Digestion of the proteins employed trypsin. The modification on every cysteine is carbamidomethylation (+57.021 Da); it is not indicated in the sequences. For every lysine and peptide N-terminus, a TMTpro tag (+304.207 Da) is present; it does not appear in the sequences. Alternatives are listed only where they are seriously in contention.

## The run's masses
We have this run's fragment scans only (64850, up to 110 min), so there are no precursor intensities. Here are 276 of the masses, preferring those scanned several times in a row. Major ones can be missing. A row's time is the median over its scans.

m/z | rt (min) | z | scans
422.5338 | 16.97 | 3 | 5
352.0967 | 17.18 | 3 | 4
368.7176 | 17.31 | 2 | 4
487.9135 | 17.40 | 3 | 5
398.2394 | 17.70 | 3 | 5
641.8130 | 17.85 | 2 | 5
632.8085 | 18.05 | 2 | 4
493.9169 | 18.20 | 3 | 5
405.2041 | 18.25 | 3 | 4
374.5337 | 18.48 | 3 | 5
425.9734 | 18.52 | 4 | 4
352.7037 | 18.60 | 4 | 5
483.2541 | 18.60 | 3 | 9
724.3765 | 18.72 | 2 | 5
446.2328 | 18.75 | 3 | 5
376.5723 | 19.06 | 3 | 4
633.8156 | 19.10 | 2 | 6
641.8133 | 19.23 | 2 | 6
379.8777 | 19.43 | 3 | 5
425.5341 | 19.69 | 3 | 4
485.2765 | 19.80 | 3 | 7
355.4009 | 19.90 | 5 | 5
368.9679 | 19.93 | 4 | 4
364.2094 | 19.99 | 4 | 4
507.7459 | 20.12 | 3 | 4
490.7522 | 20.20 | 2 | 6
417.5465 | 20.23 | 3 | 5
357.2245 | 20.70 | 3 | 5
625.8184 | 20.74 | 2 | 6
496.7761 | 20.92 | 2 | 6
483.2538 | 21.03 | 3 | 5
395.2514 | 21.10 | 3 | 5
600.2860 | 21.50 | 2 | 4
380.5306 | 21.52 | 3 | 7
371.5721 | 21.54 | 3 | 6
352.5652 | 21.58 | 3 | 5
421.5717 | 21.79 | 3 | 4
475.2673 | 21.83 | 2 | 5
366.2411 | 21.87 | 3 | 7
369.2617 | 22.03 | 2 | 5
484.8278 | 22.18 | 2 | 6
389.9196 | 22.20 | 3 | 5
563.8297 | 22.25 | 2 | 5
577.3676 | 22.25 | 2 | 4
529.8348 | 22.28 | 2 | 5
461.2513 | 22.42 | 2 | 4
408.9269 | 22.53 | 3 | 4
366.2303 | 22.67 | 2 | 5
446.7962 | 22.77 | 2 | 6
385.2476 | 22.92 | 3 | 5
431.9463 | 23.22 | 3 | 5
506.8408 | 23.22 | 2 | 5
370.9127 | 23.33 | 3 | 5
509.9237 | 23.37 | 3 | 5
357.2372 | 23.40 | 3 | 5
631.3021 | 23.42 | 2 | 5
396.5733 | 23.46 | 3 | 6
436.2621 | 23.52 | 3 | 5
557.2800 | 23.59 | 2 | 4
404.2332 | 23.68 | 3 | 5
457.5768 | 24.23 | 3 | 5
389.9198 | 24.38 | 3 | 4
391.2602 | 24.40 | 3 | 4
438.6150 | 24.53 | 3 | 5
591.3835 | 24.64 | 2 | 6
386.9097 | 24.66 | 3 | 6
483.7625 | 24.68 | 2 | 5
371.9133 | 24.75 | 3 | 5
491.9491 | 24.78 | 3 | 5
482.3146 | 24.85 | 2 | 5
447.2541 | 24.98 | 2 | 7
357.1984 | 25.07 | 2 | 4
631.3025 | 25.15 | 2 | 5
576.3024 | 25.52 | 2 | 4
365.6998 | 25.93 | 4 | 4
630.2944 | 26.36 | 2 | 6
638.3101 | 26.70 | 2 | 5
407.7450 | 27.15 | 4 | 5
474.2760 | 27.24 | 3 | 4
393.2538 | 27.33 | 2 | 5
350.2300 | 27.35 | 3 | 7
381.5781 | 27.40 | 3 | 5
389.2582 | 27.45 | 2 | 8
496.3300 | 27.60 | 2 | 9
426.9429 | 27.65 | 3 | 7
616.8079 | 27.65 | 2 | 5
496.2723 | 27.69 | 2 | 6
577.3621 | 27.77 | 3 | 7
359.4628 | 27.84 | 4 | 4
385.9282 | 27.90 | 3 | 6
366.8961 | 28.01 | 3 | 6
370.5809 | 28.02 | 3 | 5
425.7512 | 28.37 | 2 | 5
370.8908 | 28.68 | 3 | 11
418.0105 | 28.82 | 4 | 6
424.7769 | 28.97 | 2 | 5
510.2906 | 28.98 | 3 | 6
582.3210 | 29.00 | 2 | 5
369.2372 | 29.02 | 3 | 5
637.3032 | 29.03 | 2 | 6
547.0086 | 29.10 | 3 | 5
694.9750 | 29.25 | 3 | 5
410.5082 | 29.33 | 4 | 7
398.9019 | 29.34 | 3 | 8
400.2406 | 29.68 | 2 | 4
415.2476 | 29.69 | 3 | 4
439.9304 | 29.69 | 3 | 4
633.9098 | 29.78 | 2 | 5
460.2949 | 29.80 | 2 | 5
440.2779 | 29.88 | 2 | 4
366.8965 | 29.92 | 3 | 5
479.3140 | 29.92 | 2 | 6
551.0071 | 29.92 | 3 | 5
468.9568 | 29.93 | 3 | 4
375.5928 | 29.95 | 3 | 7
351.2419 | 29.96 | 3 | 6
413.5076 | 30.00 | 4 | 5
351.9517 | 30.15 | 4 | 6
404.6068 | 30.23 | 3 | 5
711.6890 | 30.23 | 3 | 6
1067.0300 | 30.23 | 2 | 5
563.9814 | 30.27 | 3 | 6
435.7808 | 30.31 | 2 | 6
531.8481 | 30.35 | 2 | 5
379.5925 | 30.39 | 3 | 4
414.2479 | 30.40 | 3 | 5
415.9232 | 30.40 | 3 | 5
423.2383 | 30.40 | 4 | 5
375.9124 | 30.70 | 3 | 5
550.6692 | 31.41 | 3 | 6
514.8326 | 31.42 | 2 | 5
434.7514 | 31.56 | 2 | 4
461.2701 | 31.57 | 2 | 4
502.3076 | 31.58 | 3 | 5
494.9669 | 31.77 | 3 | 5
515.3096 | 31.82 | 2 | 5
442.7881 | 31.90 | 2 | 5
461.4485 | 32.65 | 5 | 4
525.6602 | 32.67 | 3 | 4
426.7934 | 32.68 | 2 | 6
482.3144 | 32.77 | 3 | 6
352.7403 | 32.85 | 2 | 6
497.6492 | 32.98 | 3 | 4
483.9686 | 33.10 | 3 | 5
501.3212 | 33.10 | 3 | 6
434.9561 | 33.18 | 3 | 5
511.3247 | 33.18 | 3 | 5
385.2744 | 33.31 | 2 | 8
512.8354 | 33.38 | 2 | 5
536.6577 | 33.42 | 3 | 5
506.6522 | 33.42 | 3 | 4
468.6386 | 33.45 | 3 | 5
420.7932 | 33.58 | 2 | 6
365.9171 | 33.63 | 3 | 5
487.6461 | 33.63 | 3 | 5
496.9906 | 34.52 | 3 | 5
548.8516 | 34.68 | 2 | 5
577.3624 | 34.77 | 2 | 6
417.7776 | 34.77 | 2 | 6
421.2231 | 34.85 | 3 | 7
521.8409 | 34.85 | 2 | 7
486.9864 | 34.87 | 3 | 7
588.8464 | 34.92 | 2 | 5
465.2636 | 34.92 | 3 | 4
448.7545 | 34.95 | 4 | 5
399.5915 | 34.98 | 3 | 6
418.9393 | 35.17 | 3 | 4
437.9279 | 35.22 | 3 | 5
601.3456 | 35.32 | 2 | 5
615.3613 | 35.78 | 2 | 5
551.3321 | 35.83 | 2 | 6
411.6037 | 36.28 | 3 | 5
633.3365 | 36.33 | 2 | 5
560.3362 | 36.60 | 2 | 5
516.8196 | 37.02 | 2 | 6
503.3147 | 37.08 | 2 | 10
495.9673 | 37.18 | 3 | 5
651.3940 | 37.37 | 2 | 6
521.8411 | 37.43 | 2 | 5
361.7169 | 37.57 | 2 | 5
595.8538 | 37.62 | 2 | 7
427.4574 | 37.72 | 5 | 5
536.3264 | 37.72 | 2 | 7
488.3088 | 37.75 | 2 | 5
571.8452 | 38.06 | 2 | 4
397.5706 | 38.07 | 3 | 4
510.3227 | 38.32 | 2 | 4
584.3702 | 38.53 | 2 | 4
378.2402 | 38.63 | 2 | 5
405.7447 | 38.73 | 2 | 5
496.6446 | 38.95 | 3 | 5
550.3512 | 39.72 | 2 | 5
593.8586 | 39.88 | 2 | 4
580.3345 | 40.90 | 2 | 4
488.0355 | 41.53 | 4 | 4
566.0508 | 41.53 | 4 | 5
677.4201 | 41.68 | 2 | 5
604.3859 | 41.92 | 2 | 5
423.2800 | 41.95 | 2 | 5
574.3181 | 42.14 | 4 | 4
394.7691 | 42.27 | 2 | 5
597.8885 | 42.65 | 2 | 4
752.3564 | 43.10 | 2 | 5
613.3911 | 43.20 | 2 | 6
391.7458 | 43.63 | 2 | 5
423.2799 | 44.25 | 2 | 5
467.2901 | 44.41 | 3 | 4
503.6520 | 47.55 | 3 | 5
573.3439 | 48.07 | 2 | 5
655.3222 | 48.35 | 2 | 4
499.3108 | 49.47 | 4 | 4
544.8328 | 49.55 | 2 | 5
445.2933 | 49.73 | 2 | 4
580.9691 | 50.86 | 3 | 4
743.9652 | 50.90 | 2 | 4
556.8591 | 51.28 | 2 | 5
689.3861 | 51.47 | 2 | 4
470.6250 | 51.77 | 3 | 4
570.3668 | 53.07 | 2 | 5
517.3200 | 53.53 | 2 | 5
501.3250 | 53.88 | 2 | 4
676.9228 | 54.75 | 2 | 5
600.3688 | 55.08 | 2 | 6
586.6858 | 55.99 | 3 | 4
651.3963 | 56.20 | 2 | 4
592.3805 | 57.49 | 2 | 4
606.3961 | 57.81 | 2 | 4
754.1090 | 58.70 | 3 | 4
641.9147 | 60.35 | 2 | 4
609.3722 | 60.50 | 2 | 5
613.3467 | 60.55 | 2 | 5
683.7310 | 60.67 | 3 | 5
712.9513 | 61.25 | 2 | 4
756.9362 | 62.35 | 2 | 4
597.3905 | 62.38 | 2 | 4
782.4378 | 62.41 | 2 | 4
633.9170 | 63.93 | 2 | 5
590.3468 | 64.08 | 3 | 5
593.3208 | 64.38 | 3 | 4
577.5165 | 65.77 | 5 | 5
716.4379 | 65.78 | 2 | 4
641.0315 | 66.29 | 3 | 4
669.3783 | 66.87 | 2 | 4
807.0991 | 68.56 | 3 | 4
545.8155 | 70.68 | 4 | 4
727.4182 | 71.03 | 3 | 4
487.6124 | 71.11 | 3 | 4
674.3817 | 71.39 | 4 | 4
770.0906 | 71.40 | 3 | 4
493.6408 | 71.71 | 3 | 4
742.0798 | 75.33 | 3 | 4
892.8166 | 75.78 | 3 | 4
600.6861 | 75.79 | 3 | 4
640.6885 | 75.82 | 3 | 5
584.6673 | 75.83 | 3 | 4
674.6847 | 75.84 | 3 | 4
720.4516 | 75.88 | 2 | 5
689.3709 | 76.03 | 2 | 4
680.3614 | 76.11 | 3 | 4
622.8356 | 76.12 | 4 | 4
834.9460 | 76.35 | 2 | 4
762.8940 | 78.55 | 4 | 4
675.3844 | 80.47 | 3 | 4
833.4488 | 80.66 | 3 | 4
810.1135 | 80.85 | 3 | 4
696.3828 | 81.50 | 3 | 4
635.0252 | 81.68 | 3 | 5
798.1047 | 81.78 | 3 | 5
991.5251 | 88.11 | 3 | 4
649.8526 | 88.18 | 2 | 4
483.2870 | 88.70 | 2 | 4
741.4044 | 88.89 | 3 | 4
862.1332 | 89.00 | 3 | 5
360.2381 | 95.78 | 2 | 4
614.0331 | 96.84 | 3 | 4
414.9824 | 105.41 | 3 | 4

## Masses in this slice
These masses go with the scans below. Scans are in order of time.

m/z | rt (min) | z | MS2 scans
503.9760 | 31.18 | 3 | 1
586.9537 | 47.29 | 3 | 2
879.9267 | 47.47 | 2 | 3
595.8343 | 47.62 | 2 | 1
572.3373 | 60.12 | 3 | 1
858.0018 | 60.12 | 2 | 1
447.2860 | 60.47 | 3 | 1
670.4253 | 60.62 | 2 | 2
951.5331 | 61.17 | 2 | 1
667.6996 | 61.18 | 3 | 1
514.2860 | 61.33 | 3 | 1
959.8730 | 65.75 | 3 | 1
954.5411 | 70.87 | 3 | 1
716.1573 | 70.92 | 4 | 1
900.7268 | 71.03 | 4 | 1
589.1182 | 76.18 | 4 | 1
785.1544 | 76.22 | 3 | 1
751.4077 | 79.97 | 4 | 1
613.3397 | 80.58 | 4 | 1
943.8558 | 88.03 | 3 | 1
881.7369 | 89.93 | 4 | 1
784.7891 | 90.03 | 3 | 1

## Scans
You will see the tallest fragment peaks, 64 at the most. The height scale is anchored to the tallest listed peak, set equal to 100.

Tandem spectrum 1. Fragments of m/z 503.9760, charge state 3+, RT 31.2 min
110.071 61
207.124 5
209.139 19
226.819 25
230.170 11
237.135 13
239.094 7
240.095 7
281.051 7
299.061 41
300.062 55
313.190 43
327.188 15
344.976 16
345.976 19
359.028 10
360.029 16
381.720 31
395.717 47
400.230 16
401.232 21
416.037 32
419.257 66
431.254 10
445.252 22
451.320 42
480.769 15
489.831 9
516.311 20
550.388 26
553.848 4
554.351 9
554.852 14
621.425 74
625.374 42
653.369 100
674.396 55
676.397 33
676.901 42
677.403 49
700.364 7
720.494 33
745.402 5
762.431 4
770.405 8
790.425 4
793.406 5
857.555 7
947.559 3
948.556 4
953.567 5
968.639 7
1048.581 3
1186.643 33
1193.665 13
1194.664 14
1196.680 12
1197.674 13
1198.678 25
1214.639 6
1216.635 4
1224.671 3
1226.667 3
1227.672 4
Matched peaks: [(451.32, "y1"), (550.39, "y2"), (621.43, "y3"), (720.49, "y4"), (857.56, "y5"), (419.26, "b1"), (516.31, "b2"), (653.37, "b3"), (327.19, "b3++"), (790.43, "b4"), (395.72, "b4++"), (445.25, "b5++"), (480.77, "b6++"), (625.37, "a3"), (762.43, "a4"), (209.14, "internal-HV-CO"), (237.14, "internal-HV"), (110.07, "imm. H")]
Proposed peptides:
1. NPHHVAVK	0.99

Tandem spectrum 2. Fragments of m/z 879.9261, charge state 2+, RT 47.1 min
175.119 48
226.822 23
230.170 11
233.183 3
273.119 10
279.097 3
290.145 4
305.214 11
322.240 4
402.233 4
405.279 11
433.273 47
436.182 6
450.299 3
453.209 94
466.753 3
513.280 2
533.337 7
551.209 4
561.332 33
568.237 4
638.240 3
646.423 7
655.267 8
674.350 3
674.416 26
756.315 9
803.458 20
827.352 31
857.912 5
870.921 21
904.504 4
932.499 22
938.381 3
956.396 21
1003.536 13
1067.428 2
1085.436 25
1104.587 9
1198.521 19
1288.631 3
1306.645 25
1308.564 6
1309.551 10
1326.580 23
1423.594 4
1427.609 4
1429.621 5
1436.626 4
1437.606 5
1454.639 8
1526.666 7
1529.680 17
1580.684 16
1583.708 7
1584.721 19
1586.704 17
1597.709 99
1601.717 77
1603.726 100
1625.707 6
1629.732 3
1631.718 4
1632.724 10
Matched peaks: [(175.12, "y1"), (290.15, "y2"), (453.21, "y3"), (568.24, "y4"), (655.27, "y5"), (756.32, "y6"), (827.35, "y7"), (956.40, "y8"), (1085.44, "y9"), (1198.52, "y10"), (1326.58, "y11"), (433.27, "b1"), (561.33, "b2"), (674.42, "b3"), (803.46, "b4"), (932.50, "b5"), (1003.54, "b6"), (1104.59, "b7"), (1306.65, "b9"), (1584.72, "b11"), (273.12, "y2-NH3"), (436.18, "y3-NH3"), (551.21, "y4-NH3"), (638.24, "y5-NH3"), (938.38, "y8-H2O"), (1067.43, "y9-H2O"), (1308.56, "y11-H2O"), (1309.55, "y11-NH3"), (1288.63, "b9-H2O"), (405.28, "a1"), (533.34, "a2"), (646.42, "a3"), (904.50, "a5"), (870.92, "p-H2O++"), (279.10, "internal-DY"), (305.21, "intact tag")]
Proposed peptides:
1. QQIEEATSDYDR	0.99

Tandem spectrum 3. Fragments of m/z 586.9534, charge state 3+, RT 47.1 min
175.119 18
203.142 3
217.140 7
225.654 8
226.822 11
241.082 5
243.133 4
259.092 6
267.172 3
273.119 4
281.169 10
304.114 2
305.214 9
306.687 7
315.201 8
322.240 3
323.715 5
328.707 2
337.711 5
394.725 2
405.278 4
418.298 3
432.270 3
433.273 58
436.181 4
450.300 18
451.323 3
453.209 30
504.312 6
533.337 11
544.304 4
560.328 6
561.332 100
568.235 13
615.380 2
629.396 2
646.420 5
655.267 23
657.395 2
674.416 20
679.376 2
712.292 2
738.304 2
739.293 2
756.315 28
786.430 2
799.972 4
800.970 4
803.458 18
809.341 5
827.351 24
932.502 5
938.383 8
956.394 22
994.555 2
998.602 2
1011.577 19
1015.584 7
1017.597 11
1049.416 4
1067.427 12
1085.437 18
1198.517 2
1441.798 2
Same neutral mass as scan 2, at another charge and at about the same time. The peaks in common include that scan's y3, y4, y5, y6, y7, y8, y9 and y10.
Matched peaks: [(175.12, "y1"), (453.21, "y3"), (568.24, "y4"), (655.27, "y5"), (756.32, "y6"), (827.35, "y7"), (956.39, "y8"), (1085.44, "y9"), (1198.52, "y10"), (433.27, "b1"), (561.33, "b2"), (674.42, "b3"), (803.46, "b4"), (932.50, "b5"), (273.12, "y2-NH3"), (436.18, "y3-NH3"), (738.30, "y6-H2O"), (739.29, "y6-NH3"), (809.34, "y7-H2O"), (938.38, "y8-H2O"), (1067.43, "y9-H2O"), (544.30, "b2-NH3"), (657.40, "b3-NH3"), (786.43, "b4-NH3"), (405.28, "a1"), (533.34, "a2"), (646.42, "a3"), (241.08, "internal-EE-H2O"), (243.13, "internal-IE"), (259.09, "internal-EE"), (304.11, "internal-TSD"), (305.21, "intact tag")]
Proposed peptides:
1. QQIEEATSDYDR	0.99

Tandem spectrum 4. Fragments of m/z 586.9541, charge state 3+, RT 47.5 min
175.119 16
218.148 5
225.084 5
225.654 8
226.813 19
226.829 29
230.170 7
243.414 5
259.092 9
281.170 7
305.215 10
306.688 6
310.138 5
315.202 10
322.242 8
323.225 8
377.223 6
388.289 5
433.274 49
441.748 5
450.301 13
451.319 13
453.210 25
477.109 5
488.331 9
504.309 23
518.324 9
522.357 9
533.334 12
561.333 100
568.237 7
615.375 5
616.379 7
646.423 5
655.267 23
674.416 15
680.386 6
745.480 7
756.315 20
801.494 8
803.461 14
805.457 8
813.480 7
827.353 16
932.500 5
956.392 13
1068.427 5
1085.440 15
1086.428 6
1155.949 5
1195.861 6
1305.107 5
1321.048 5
Same precursor as scan 3 and at about the same time. Recurring here: scan 3's y1, y3, y4, y5, y6, y7, y8 and y9.
Matched peaks: [(175.12, "y1"), (453.21, "y3"), (568.24, "y4"), (655.27, "y5"), (756.32, "y6"), (827.35, "y7"), (956.39, "y8"), (1085.44, "y9"), (433.27, "b1"), (561.33, "b2"), (674.42, "b3"), (803.46, "b4"), (932.50, "b5"), (533.33, "a2"), (646.42, "a3"), (259.09, "internal-EE"), (305.22, "intact tag")]
Proposed peptides:
1. QQIEEATSDYDR	0.99

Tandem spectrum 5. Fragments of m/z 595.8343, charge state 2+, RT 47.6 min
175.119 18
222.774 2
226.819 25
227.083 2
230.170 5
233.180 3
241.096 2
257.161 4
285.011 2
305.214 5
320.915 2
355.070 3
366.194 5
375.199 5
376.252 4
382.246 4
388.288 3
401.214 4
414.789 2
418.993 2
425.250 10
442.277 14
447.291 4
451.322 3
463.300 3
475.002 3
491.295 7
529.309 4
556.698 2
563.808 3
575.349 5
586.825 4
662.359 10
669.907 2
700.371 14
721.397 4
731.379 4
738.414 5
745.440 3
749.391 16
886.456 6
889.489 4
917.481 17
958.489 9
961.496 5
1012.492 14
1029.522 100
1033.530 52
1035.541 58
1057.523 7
Matched peaks: [(175.12, "y1"), (442.28, "y4"), (529.31, "y5"), (700.37, "y7"), (491.30, "b1"), (662.36, "b3"), (749.39, "b4"), (917.48, "b6"), (257.16, "y2-NH3"), (425.25, "y4-NH3"), (731.38, "b4-H2O"), (463.30, "a1"), (721.40, "a4"), (889.49, "a6"), (586.83, "p-H2O++"), (305.21, "intact tag")]
Proposed peptides:
1. WGNSPAVR	0.99

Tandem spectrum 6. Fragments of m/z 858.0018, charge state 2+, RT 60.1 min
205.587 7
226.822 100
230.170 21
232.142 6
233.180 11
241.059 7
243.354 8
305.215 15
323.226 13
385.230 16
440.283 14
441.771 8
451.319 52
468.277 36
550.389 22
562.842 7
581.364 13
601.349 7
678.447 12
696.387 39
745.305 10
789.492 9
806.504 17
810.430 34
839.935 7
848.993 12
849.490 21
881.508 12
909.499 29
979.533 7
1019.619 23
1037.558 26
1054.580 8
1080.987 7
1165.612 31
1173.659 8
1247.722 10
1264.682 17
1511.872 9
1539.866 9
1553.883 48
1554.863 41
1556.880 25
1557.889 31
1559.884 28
Matched peaks: [(451.32, "y1"), (550.39, "y2"), (678.45, "y3"), (806.50, "y4"), (1019.62, "y6"), (1247.72, "y8"), (468.28, "b1"), (581.36, "b2"), (696.39, "b3"), (810.43, "b4"), (909.50, "b5"), (1037.56, "b6"), (1165.61, "b7"), (1264.68, "b8"), (440.28, "a1"), (881.51, "a5"), (848.99, "p-H2O++"), (849.49, "p-NH3++"), (305.22, "intact tag")]
Proposed peptides:
1. YLDNVQQVK	0.99

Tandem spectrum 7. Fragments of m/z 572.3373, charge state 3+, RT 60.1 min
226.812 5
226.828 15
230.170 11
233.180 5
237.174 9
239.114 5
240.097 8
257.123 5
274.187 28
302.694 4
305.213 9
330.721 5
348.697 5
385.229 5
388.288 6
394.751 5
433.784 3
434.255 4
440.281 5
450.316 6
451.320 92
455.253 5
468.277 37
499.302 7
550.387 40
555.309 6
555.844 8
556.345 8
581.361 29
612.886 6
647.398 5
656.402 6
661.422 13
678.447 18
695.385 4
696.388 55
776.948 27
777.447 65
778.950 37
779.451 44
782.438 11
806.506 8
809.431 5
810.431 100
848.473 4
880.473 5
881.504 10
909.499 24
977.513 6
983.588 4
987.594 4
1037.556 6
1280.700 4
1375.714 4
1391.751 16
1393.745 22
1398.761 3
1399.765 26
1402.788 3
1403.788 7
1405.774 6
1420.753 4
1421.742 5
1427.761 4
Same neutral mass as scan 6, at another charge and at about the same time. Recurring here: scan 6's b3, b4, b5, b6, y1, y2, y3 and y4.
Matched peaks: [(451.32, "y1"), (550.39, "y2"), (678.45, "y3"), (806.51, "y4"), (468.28, "b1"), (581.36, "b2"), (696.39, "b3"), (810.43, "b4"), (909.50, "b5"), (1037.56, "b6"), (661.42, "y3-NH3"), (440.28, "a1"), (782.44, "a4"), (881.50, "a5"), (257.12, "internal-QQ"), (305.21, "intact tag")]
Proposed peptides:
1. YLDNVQQVK	0.99

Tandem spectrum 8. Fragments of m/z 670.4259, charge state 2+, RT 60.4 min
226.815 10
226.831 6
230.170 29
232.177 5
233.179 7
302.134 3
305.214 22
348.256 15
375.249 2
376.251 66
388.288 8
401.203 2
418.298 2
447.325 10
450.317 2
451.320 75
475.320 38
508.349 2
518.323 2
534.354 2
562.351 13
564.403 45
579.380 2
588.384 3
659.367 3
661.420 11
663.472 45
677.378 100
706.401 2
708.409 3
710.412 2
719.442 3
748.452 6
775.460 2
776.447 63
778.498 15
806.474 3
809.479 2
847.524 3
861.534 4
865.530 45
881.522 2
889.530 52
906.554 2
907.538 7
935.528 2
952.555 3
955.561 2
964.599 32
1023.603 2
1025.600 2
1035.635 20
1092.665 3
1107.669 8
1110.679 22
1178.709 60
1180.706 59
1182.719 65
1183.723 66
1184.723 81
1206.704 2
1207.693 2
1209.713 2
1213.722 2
Matched peaks: [(451.32, "y1"), (564.40, "y2"), (663.47, "y3"), (778.50, "y4"), (865.53, "y5"), (964.60, "y6"), (376.25, "b1"), (475.32, "b2"), (562.35, "b3"), (677.38, "b4"), (776.45, "b5"), (889.53, "b6"), (847.52, "y5-H2O"), (659.37, "b4-H2O"), (348.26, "a1"), (447.33, "a2"), (534.35, "a3"), (748.45, "a5"), (861.53, "a6"), (661.42, "p-H2O++"), (302.13, "internal-VSD"), (401.20, "internal-VSDV"), (305.21, "intact tag")]
Proposed peptides:
1. AVSDVLK	0.99

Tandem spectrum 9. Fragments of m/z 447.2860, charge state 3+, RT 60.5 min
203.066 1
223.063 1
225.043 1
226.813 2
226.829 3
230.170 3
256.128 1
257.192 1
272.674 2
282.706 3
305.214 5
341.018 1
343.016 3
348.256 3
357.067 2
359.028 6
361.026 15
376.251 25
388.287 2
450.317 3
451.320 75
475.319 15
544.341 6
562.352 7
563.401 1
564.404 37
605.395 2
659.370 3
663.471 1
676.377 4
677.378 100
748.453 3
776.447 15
The same neutral mass as scan 8, in a different charge state and at about the same time. Recurring here: that scan's b1, b2, b3, b4, b5, y1, y2 and y3.
Matched peaks: [(451.32, "y1"), (564.40, "y2"), (282.71, "y2++"), (663.47, "y3"), (376.25, "b1"), (475.32, "b2"), (562.35, "b3"), (677.38, "b4"), (776.45, "b5"), (544.34, "b3-H2O"), (659.37, "b4-H2O"), (348.26, "a1"), (748.45, "a5"), (203.07, "internal-SD"), (305.21, "intact tag")]
Proposed peptides:
1. AVSDVLK	0.98

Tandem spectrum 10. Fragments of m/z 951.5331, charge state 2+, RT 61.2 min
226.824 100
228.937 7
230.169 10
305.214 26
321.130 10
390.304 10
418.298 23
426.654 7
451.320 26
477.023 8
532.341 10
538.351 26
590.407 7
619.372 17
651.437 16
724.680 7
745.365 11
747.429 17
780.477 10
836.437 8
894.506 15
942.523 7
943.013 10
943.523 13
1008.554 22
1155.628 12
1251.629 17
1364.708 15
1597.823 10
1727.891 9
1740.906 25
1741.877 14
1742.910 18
Matched peaks: [(451.32, "y1"), (538.35, "y2"), (651.44, "y3"), (780.48, "y4"), (1155.63, "y7"), (418.30, "b1"), (532.34, "b2"), (619.37, "b3"), (747.43, "b4"), (894.51, "b5"), (1251.63, "b8"), (1364.71, "b9"), (390.30, "a1"), (942.52, "p-H2O++"), (943.01, "p-NH3++"), (305.21, "intact tag"), (943.52, "p-NH3++ isotope")]
Proposed peptides:
1. LNSQFNNEISK	0.99

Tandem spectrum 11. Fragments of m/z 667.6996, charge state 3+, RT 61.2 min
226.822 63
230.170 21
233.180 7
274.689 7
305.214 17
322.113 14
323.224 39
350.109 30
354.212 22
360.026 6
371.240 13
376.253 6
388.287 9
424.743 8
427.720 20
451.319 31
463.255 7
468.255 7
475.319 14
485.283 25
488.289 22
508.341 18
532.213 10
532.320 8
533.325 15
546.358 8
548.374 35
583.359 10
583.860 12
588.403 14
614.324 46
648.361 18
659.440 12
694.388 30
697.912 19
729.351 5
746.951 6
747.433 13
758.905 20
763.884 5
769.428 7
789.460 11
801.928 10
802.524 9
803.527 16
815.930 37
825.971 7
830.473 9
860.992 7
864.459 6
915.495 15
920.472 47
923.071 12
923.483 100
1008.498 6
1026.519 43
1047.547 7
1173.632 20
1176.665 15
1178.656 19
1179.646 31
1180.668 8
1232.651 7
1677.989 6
Matched peaks: [(371.24, "y3"), (485.28, "y4"), (614.32, "y5"), (729.35, "y6"), (1026.52, "y9"), (763.88, "y13++"), (475.32, "b2"), (588.40, "b3"), (659.44, "b4"), (488.29, "b6++"), (694.39, "b10++"), (758.91, "b11++"), (815.93, "b12++"), (864.46, "b13++"), (354.21, "y3-NH3"), (468.26, "y4-NH3"), (305.21, "intact tag")]
Proposed peptides:
1. GLLACRPSLDENPVR	0.99

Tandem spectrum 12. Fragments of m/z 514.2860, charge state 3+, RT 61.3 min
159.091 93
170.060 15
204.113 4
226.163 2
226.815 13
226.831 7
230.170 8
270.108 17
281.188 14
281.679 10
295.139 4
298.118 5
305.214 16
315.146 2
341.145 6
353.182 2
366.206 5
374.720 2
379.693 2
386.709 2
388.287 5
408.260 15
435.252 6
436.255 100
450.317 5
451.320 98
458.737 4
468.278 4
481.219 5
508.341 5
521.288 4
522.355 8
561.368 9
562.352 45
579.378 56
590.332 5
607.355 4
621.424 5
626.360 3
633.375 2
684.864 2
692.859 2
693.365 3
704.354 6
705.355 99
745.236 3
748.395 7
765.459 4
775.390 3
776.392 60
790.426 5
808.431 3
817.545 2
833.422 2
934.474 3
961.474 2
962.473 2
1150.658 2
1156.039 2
Matched peaks: [(451.32, "y1"), (226.16, "y1++"), (579.38, "y2"), (765.46, "y3"), (436.26, "b1"), (590.33, "b3"), (705.36, "b4"), (776.39, "b5"), (962.47, "b6"), (561.37, "y2-H2O"), (562.35, "y2-NH3"), (281.68, "y2-NH3++"), (374.72, "y3-NH3++"), (408.26, "a1"), (748.40, "a5"), (934.47, "a6"), (270.11, "internal-PGD"), (315.15, "internal-WQ"), (341.15, "internal-PGDA"), (159.09, "imm. W"), (305.21, "intact tag")]
Proposed peptides:
1. MPGDAWQK	0.99

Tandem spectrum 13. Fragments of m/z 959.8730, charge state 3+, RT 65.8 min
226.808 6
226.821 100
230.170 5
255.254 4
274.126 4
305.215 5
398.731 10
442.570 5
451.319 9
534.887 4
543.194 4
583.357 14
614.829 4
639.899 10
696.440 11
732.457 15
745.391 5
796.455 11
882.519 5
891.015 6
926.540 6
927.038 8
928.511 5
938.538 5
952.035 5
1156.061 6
Matched peaks: [(451.32, "y1"), (796.46, "y4"), (398.73, "y4++"), (583.36, "b5++"), (639.90, "b6++"), (696.44, "b7++"), (891.02, "b11++"), (926.54, "b12++"), (732.46, "y4-CH4SO"), (938.54, "p-CH4SO+++"), (305.22, "intact tag"), (927.04, "b12++ isotope")]
Proposed peptides:
1. EGKLEILSTSNAETPM[Oxidation]TK	0.90

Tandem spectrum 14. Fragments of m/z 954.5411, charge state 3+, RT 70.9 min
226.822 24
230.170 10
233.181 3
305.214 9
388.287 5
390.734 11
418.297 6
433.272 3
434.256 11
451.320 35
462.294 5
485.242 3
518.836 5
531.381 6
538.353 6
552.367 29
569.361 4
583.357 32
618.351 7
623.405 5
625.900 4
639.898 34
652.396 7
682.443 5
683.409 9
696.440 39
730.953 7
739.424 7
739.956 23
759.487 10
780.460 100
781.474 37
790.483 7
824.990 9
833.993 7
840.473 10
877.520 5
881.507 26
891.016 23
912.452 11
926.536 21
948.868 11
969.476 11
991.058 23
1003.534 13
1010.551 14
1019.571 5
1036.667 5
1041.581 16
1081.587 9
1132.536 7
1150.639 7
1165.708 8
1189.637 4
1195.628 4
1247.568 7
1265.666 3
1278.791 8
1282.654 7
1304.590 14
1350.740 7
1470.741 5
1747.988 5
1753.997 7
Against scan 13, the neutral mass is about 16.00 Da lighter. The peaks in common include scan 13's b5++, b6++, b7++, b11++, b12++ and y1. Moved by the same mass, divided by the ion's charge: that scan's y4 to 780.46, y4++ to 390.73.
Matched peaks: [(451.32, "y1"), (552.37, "y2"), (683.41, "y3"), (780.46, "y4"), (390.73, "y4++"), (881.51, "y5"), (1010.55, "y6"), (1081.59, "y7"), (1195.63, "y8"), (1282.65, "y9"), (1470.74, "y11"), (434.26, "b1"), (462.29, "b3++"), (1036.67, "b4"), (518.84, "b4++"), (1165.71, "b5"), (583.36, "b5++"), (1278.79, "b6"), (639.90, "b6++"), (696.44, "b7++"), (739.96, "b8++"), (790.48, "b9++"), (833.99, "b10++"), (891.02, "b11++"), (926.54, "b12++"), (991.06, "b13++"), (1041.58, "b14++"), (730.95, "b8-H2O++"), (781.47, "b9-H2O++"), (824.99, "b10-H2O++"), (948.87, "p-NH3+++"), (305.21, "intact tag")]
Proposed peptides:
1. EGKLEILSTSNAETPMTK	0.99

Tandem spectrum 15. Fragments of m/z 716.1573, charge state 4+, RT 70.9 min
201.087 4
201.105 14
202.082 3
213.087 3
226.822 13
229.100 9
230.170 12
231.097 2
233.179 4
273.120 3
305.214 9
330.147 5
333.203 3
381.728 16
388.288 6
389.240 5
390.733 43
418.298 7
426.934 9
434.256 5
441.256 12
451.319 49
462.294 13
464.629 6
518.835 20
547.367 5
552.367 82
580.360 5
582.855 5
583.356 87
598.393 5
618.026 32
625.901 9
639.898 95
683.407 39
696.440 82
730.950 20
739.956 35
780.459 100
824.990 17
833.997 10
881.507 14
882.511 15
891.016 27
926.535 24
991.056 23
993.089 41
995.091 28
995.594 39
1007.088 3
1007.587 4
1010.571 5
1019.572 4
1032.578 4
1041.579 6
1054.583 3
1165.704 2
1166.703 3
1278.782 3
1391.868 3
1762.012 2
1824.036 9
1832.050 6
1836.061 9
The same neutral mass as scan 14, at another charge and at about the same time. Recurring here: that scan's b13++, b14++, y1, y2, y3, y4, y4++ and y5.
Matched peaks: [(451.32, "y1"), (552.37, "y2"), (683.41, "y3"), (780.46, "y4"), (390.73, "y4++"), (881.51, "y5"), (441.26, "y5++"), (434.26, "b1"), (462.29, "b3++"), (518.84, "b4++"), (1165.70, "b5"), (583.36, "b5++"), (1278.78, "b6"), (639.90, "b6++"), (1391.87, "b7"), (696.44, "b7++"), (739.96, "b8++"), (834.00, "b10++"), (891.02, "b11++"), (926.54, "b12++"), (991.06, "b13++"), (1041.58, "b14++"), (333.20, "y3-H2O++"), (381.73, "y4-H2O++"), (730.95, "b8-H2O++"), (824.99, "b10-H2O++"), (882.51, "b11-NH3++"), (1032.58, "b14-H2O++"), (201.09, "internal-AE"), (201.11, "internal-PM-CO"), (202.08, "internal-SN"), (213.09, "internal-ET-H2O"), (229.10, "internal-PM"), (231.10, "internal-ET"), (273.12, "internal-SNA"), (330.15, "internal-TPM"), (305.21, "intact tag"), (1166.70, "b5 isotope")]
Proposed peptides:
1. EGKLEILSTSNAETPMTK	0.99

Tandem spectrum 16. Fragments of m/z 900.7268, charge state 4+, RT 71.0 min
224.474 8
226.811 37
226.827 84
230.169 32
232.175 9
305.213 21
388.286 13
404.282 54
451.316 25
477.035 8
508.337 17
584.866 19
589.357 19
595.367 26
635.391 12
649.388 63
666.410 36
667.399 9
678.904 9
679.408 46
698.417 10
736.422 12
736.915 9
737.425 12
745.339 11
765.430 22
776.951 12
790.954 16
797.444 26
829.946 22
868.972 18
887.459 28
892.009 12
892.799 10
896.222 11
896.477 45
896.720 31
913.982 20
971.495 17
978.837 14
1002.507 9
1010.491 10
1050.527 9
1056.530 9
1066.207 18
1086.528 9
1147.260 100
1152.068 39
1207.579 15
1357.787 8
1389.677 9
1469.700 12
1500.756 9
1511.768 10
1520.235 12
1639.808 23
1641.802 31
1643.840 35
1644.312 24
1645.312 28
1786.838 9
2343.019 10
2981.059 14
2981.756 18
Matched peaks: [(451.32, "y1"), (508.34, "y2"), (595.37, "y3"), (666.41, "y4"), (797.44, "y5"), (1357.79, "y7"), (679.41, "y7++"), (736.92, "y8++"), (765.43, "y9++"), (829.95, "y10++"), (887.46, "y11++"), (1010.49, "y13++"), (1152.07, "y15++"), (1066.21, "y21+++"), (404.28, "b1"), (589.36, "b4"), (736.42, "b5"), (584.87, "b6++"), (649.39, "b7++"), (790.95, "b9++"), (913.98, "b11++"), (971.50, "b12++"), (978.84, "b18+++"), (1002.51, "b19+++"), (1050.53, "b21+++"), (1207.58, "y16-H2O++"), (896.22, "p-H2O++++"), (896.48, "p-NH3++++"), (305.21, "intact tag"), (896.72, "p-NH3++++ isotope")]
Proposed peptides:
1. VGGAFKEPWMDDEGDKQMASGK	0.99

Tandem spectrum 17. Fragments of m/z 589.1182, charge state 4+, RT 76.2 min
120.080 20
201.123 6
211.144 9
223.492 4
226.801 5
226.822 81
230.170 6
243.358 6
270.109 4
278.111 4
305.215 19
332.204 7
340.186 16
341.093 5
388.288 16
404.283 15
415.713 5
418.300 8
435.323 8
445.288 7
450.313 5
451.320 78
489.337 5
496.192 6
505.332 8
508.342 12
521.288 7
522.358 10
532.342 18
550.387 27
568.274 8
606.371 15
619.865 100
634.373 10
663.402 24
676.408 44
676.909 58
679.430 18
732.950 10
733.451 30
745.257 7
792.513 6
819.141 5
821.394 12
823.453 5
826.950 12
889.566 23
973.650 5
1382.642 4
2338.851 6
Matched peaks: [(451.32, "y1"), (550.39, "y2"), (679.43, "y3"), (792.51, "y4"), (889.57, "y5"), (445.29, "y5++"), (404.28, "b1"), (505.33, "b2"), (634.37, "b3"), (619.87, "b6++"), (676.41, "b7++"), (732.95, "b8++"), (211.14, "internal-LP"), (340.19, "internal-PLE"), (305.22, "intact tag"), (676.91, "b7++ isotope")]
Proposed peptides:
1. VTEDGKILPLEVK	0.99

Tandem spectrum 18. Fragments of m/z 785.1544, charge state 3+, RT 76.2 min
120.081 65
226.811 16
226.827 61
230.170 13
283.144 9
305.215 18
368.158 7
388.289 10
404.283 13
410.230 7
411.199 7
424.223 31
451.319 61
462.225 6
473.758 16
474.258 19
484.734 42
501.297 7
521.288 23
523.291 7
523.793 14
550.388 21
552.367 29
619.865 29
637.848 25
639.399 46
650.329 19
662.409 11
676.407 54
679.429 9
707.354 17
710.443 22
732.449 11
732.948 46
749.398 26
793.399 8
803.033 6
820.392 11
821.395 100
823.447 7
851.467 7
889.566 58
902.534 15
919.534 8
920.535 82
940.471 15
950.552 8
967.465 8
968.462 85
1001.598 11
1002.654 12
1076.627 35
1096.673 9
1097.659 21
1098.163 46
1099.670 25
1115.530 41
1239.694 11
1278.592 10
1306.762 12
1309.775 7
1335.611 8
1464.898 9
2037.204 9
Same neutral mass as scan 17, at another charge and at about the same time. Recurring here: scan 17's b1, b6++, b7++, b8++, y1, y2, y3 and y5.
Matched peaks: [(451.32, "y1"), (550.39, "y2"), (679.43, "y3"), (889.57, "y5"), (1002.65, "y6"), (803.03, "y9++"), (404.28, "b1"), (749.40, "b4"), (619.87, "b6++"), (676.41, "b7++"), (1464.90, "b8"), (732.95, "b8++"), (902.53, "b11++"), (662.41, "y3-NH3"), (305.22, "intact tag")]
Proposed peptides:
1. VTEDGKILPLEVK	0.99

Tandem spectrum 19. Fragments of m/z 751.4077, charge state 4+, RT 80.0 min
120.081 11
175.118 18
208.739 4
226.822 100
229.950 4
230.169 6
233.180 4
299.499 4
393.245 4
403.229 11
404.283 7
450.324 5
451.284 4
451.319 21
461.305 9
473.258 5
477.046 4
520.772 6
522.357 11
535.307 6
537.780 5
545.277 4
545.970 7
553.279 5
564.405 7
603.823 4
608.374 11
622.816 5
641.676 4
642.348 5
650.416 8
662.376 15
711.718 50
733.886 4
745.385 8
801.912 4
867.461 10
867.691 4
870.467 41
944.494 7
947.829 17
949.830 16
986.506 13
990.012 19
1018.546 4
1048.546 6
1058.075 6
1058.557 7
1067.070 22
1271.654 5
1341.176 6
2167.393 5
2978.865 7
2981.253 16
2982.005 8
Matched peaks: [(175.12, "y1"), (403.23, "y3"), (473.26, "y8++"), (537.78, "y9++"), (545.97, "y11+++"), (641.68, "y14+++"), (1018.55, "y15++"), (1067.07, "y16++"), (711.72, "y16+++"), (1271.65, "y19++"), (404.28, "b1"), (461.31, "b2"), (608.37, "b3"), (870.47, "b5"), (1058.08, "b14++"), (867.46, "b18+++"), (1058.56, "y16-NH3++"), (120.08, "imm. F")]
Proposed peptides:
1. VGFFN[Deamidated]PIASEKEEGTRLDLDR	0.98

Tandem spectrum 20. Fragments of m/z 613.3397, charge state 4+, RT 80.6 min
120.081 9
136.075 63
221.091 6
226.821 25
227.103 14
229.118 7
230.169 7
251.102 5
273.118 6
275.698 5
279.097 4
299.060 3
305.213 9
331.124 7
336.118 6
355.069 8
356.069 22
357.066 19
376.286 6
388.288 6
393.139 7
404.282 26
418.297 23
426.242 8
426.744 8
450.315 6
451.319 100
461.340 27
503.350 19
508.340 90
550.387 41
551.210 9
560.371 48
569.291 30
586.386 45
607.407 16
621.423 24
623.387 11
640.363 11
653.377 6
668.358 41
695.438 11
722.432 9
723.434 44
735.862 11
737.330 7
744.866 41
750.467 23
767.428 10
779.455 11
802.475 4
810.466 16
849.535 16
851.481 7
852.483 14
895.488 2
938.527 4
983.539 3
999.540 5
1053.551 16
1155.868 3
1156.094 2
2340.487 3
Matched peaks: [(451.32, "y1"), (550.39, "y2"), (275.70, "y2++"), (621.42, "y3"), (750.47, "y4"), (849.54, "y5"), (404.28, "b1"), (503.35, "b2"), (560.37, "b3"), (723.43, "b4"), (810.47, "b5"), (938.53, "b6"), (1053.55, "b7"), (376.29, "a1"), (695.44, "a4"), (221.09, "internal-GY"), (229.12, "internal-VE"), (251.10, "internal-YS"), (273.12, "internal-SNA"), (279.10, "internal-DY"), (331.12, "internal-SQD"), (136.08, "imm. Y"), (305.21, "intact tag")]
Proposed peptides:
1. VVGYSQDYSNAIVEAVK	0.99

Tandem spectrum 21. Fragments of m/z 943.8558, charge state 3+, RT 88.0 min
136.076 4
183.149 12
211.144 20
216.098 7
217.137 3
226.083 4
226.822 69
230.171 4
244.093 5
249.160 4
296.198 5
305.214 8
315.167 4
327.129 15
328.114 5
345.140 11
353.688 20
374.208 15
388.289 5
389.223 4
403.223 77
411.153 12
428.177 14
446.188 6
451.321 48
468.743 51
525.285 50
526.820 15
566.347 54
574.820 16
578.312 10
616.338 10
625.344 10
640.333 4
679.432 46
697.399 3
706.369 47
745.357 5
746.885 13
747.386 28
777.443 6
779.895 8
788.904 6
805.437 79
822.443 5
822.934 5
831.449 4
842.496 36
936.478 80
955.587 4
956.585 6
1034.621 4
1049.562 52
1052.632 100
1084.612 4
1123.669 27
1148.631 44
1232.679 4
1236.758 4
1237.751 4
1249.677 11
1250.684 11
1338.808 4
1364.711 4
Matched peaks: [(451.32, "y1"), (566.35, "y2"), (679.43, "y3"), (842.50, "y4"), (955.59, "y5"), (1052.63, "y6"), (526.82, "y6++"), (1123.67, "y7"), (1236.76, "y8"), (578.31, "b3"), (706.37, "b4"), (805.44, "b5"), (936.48, "b6"), (1049.56, "b7"), (1148.63, "b8"), (1249.68, "b9"), (1034.62, "y6-H2O"), (777.44, "a5"), (183.15, "internal-PL-CO"), (211.14, "internal-PL"), (216.10, "internal-TN"), (226.08, "internal-NE-H2O"), (244.09, "internal-NE"), (315.17, "internal-VTN"), (327.13, "internal-TNE-H2O"), (345.14, "internal-TNE"), (374.21, "internal-PLY"), (446.19, "internal-TNET"), (136.08, "imm. Y"), (305.21, "intact tag"), (1237.75, "y8 isotope"), (1250.68, "b9 isotope")]
Proposed peptides:
1. SGEQVMLVTNETLAPLYLDK	0.99

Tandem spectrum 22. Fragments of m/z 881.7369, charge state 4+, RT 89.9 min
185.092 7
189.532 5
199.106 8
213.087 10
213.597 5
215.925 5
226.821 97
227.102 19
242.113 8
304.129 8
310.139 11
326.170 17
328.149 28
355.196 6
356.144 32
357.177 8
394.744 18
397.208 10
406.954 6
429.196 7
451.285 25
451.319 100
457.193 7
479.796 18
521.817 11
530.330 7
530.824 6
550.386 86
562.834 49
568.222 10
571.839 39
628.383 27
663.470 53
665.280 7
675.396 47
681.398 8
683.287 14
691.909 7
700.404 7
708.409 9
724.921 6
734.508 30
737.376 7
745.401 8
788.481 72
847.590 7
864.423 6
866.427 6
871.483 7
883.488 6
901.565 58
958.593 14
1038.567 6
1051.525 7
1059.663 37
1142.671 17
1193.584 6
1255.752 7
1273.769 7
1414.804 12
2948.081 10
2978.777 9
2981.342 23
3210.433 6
Matched peaks: [(451.32, "y1"), (550.39, "y2"), (663.47, "y3"), (734.51, "y4"), (847.59, "y5"), (1059.66, "y7"), (1414.80, "y10"), (871.48, "y13++"), (745.40, "y25++++"), (675.40, "b4"), (788.48, "b5"), (901.57, "b6"), (958.59, "b7"), (1273.77, "b10"), (1142.67, "b9-H2O"), (1255.75, "b10-H2O"), (185.09, "internal-PD-CO"), (199.11, "internal-TP"), (213.09, "internal-PD"), (227.10, "internal-PE"), (310.14, "internal-TPE-H2O"), (326.17, "internal-PDL"), (328.15, "internal-TPE"), (356.14, "internal-PEE"), (397.21, "internal-PDLA"), (429.20, "internal-TTPE"), (457.19, "internal-ETPE"), (568.22, "internal-PEEPD"), (683.29, "internal-PETPEE")]
Proposed peptides:
1. LGAEIIGTTLSGYTTPETPEEPDLALVK	0.90

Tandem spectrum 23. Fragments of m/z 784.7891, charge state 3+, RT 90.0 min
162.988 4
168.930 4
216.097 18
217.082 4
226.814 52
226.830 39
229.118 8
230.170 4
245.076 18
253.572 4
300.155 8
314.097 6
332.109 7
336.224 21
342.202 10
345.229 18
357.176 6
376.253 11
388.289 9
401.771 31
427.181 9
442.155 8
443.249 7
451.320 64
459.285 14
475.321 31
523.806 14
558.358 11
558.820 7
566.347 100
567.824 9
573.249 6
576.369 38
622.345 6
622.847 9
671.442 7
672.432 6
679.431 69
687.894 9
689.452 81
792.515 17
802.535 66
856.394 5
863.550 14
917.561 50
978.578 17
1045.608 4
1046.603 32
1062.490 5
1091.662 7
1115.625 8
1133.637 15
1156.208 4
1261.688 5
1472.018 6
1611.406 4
Matched peaks: [(451.32, "y1"), (566.35, "y2"), (679.43, "y3"), (792.52, "y4"), (863.55, "y5"), (978.58, "y6"), (1091.66, "y7"), (376.25, "b1"), (475.32, "b2"), (576.37, "b3"), (689.45, "b4"), (802.54, "b5"), (917.56, "b6"), (1046.60, "b7"), (1133.64, "b8"), (1261.69, "b9"), (558.36, "b3-H2O"), (671.44, "b4-H2O"), (1115.63, "b8-H2O"), (216.10, "internal-SQ"), (217.08, "internal-ES"), (229.12, "internal-LD"), (245.08, "internal-DE"), (300.16, "internal-LDA"), (314.10, "internal-DES-H2O"), (332.11, "internal-DES"), (342.20, "internal-LLD"), (357.18, "internal-QLD"), (443.25, "internal-TLLD")]
Proposed peptides:
1. AVTLLDESQLDALLDK	0.99

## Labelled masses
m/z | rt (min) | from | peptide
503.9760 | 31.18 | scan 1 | NPHHVAVK
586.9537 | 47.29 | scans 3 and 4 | QQIEEATSDYDR
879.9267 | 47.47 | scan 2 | QQIEEATSDYDR
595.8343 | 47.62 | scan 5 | WGNSPAVR
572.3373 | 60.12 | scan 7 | YLDNVQQVK
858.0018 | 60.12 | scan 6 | YLDNVQQVK
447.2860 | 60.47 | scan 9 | AVSDVLK
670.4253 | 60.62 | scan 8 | AVSDVLK
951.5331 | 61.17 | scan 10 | LNSQFNNEISK
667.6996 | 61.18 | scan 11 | GLLACRPSLDENPVR
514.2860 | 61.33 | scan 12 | MPGDAWQK
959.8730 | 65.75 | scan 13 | EGKLEILSTSNAETPM[Oxidation]TK
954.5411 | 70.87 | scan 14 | EGKLEILSTSNAETPMTK
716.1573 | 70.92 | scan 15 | EGKLEILSTSNAETPMTK
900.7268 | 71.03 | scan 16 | VGGAFKEPWMDDEGDKQMASGK
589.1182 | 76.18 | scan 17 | VTEDGKILPLEVK
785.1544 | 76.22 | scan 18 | VTEDGKILPLEVK
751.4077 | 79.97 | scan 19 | VGFFN[Deamidated]PIASEKEEGTRLDLDR
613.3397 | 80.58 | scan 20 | VVGYSQDYSNAIVEAVK
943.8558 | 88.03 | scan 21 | SGEQVMLVTNETLAPLYLDK
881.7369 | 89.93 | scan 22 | LGAEIIGTTLSGYTTPETPEEPDLALVK
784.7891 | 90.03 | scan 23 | AVTLLDESQLDALLDK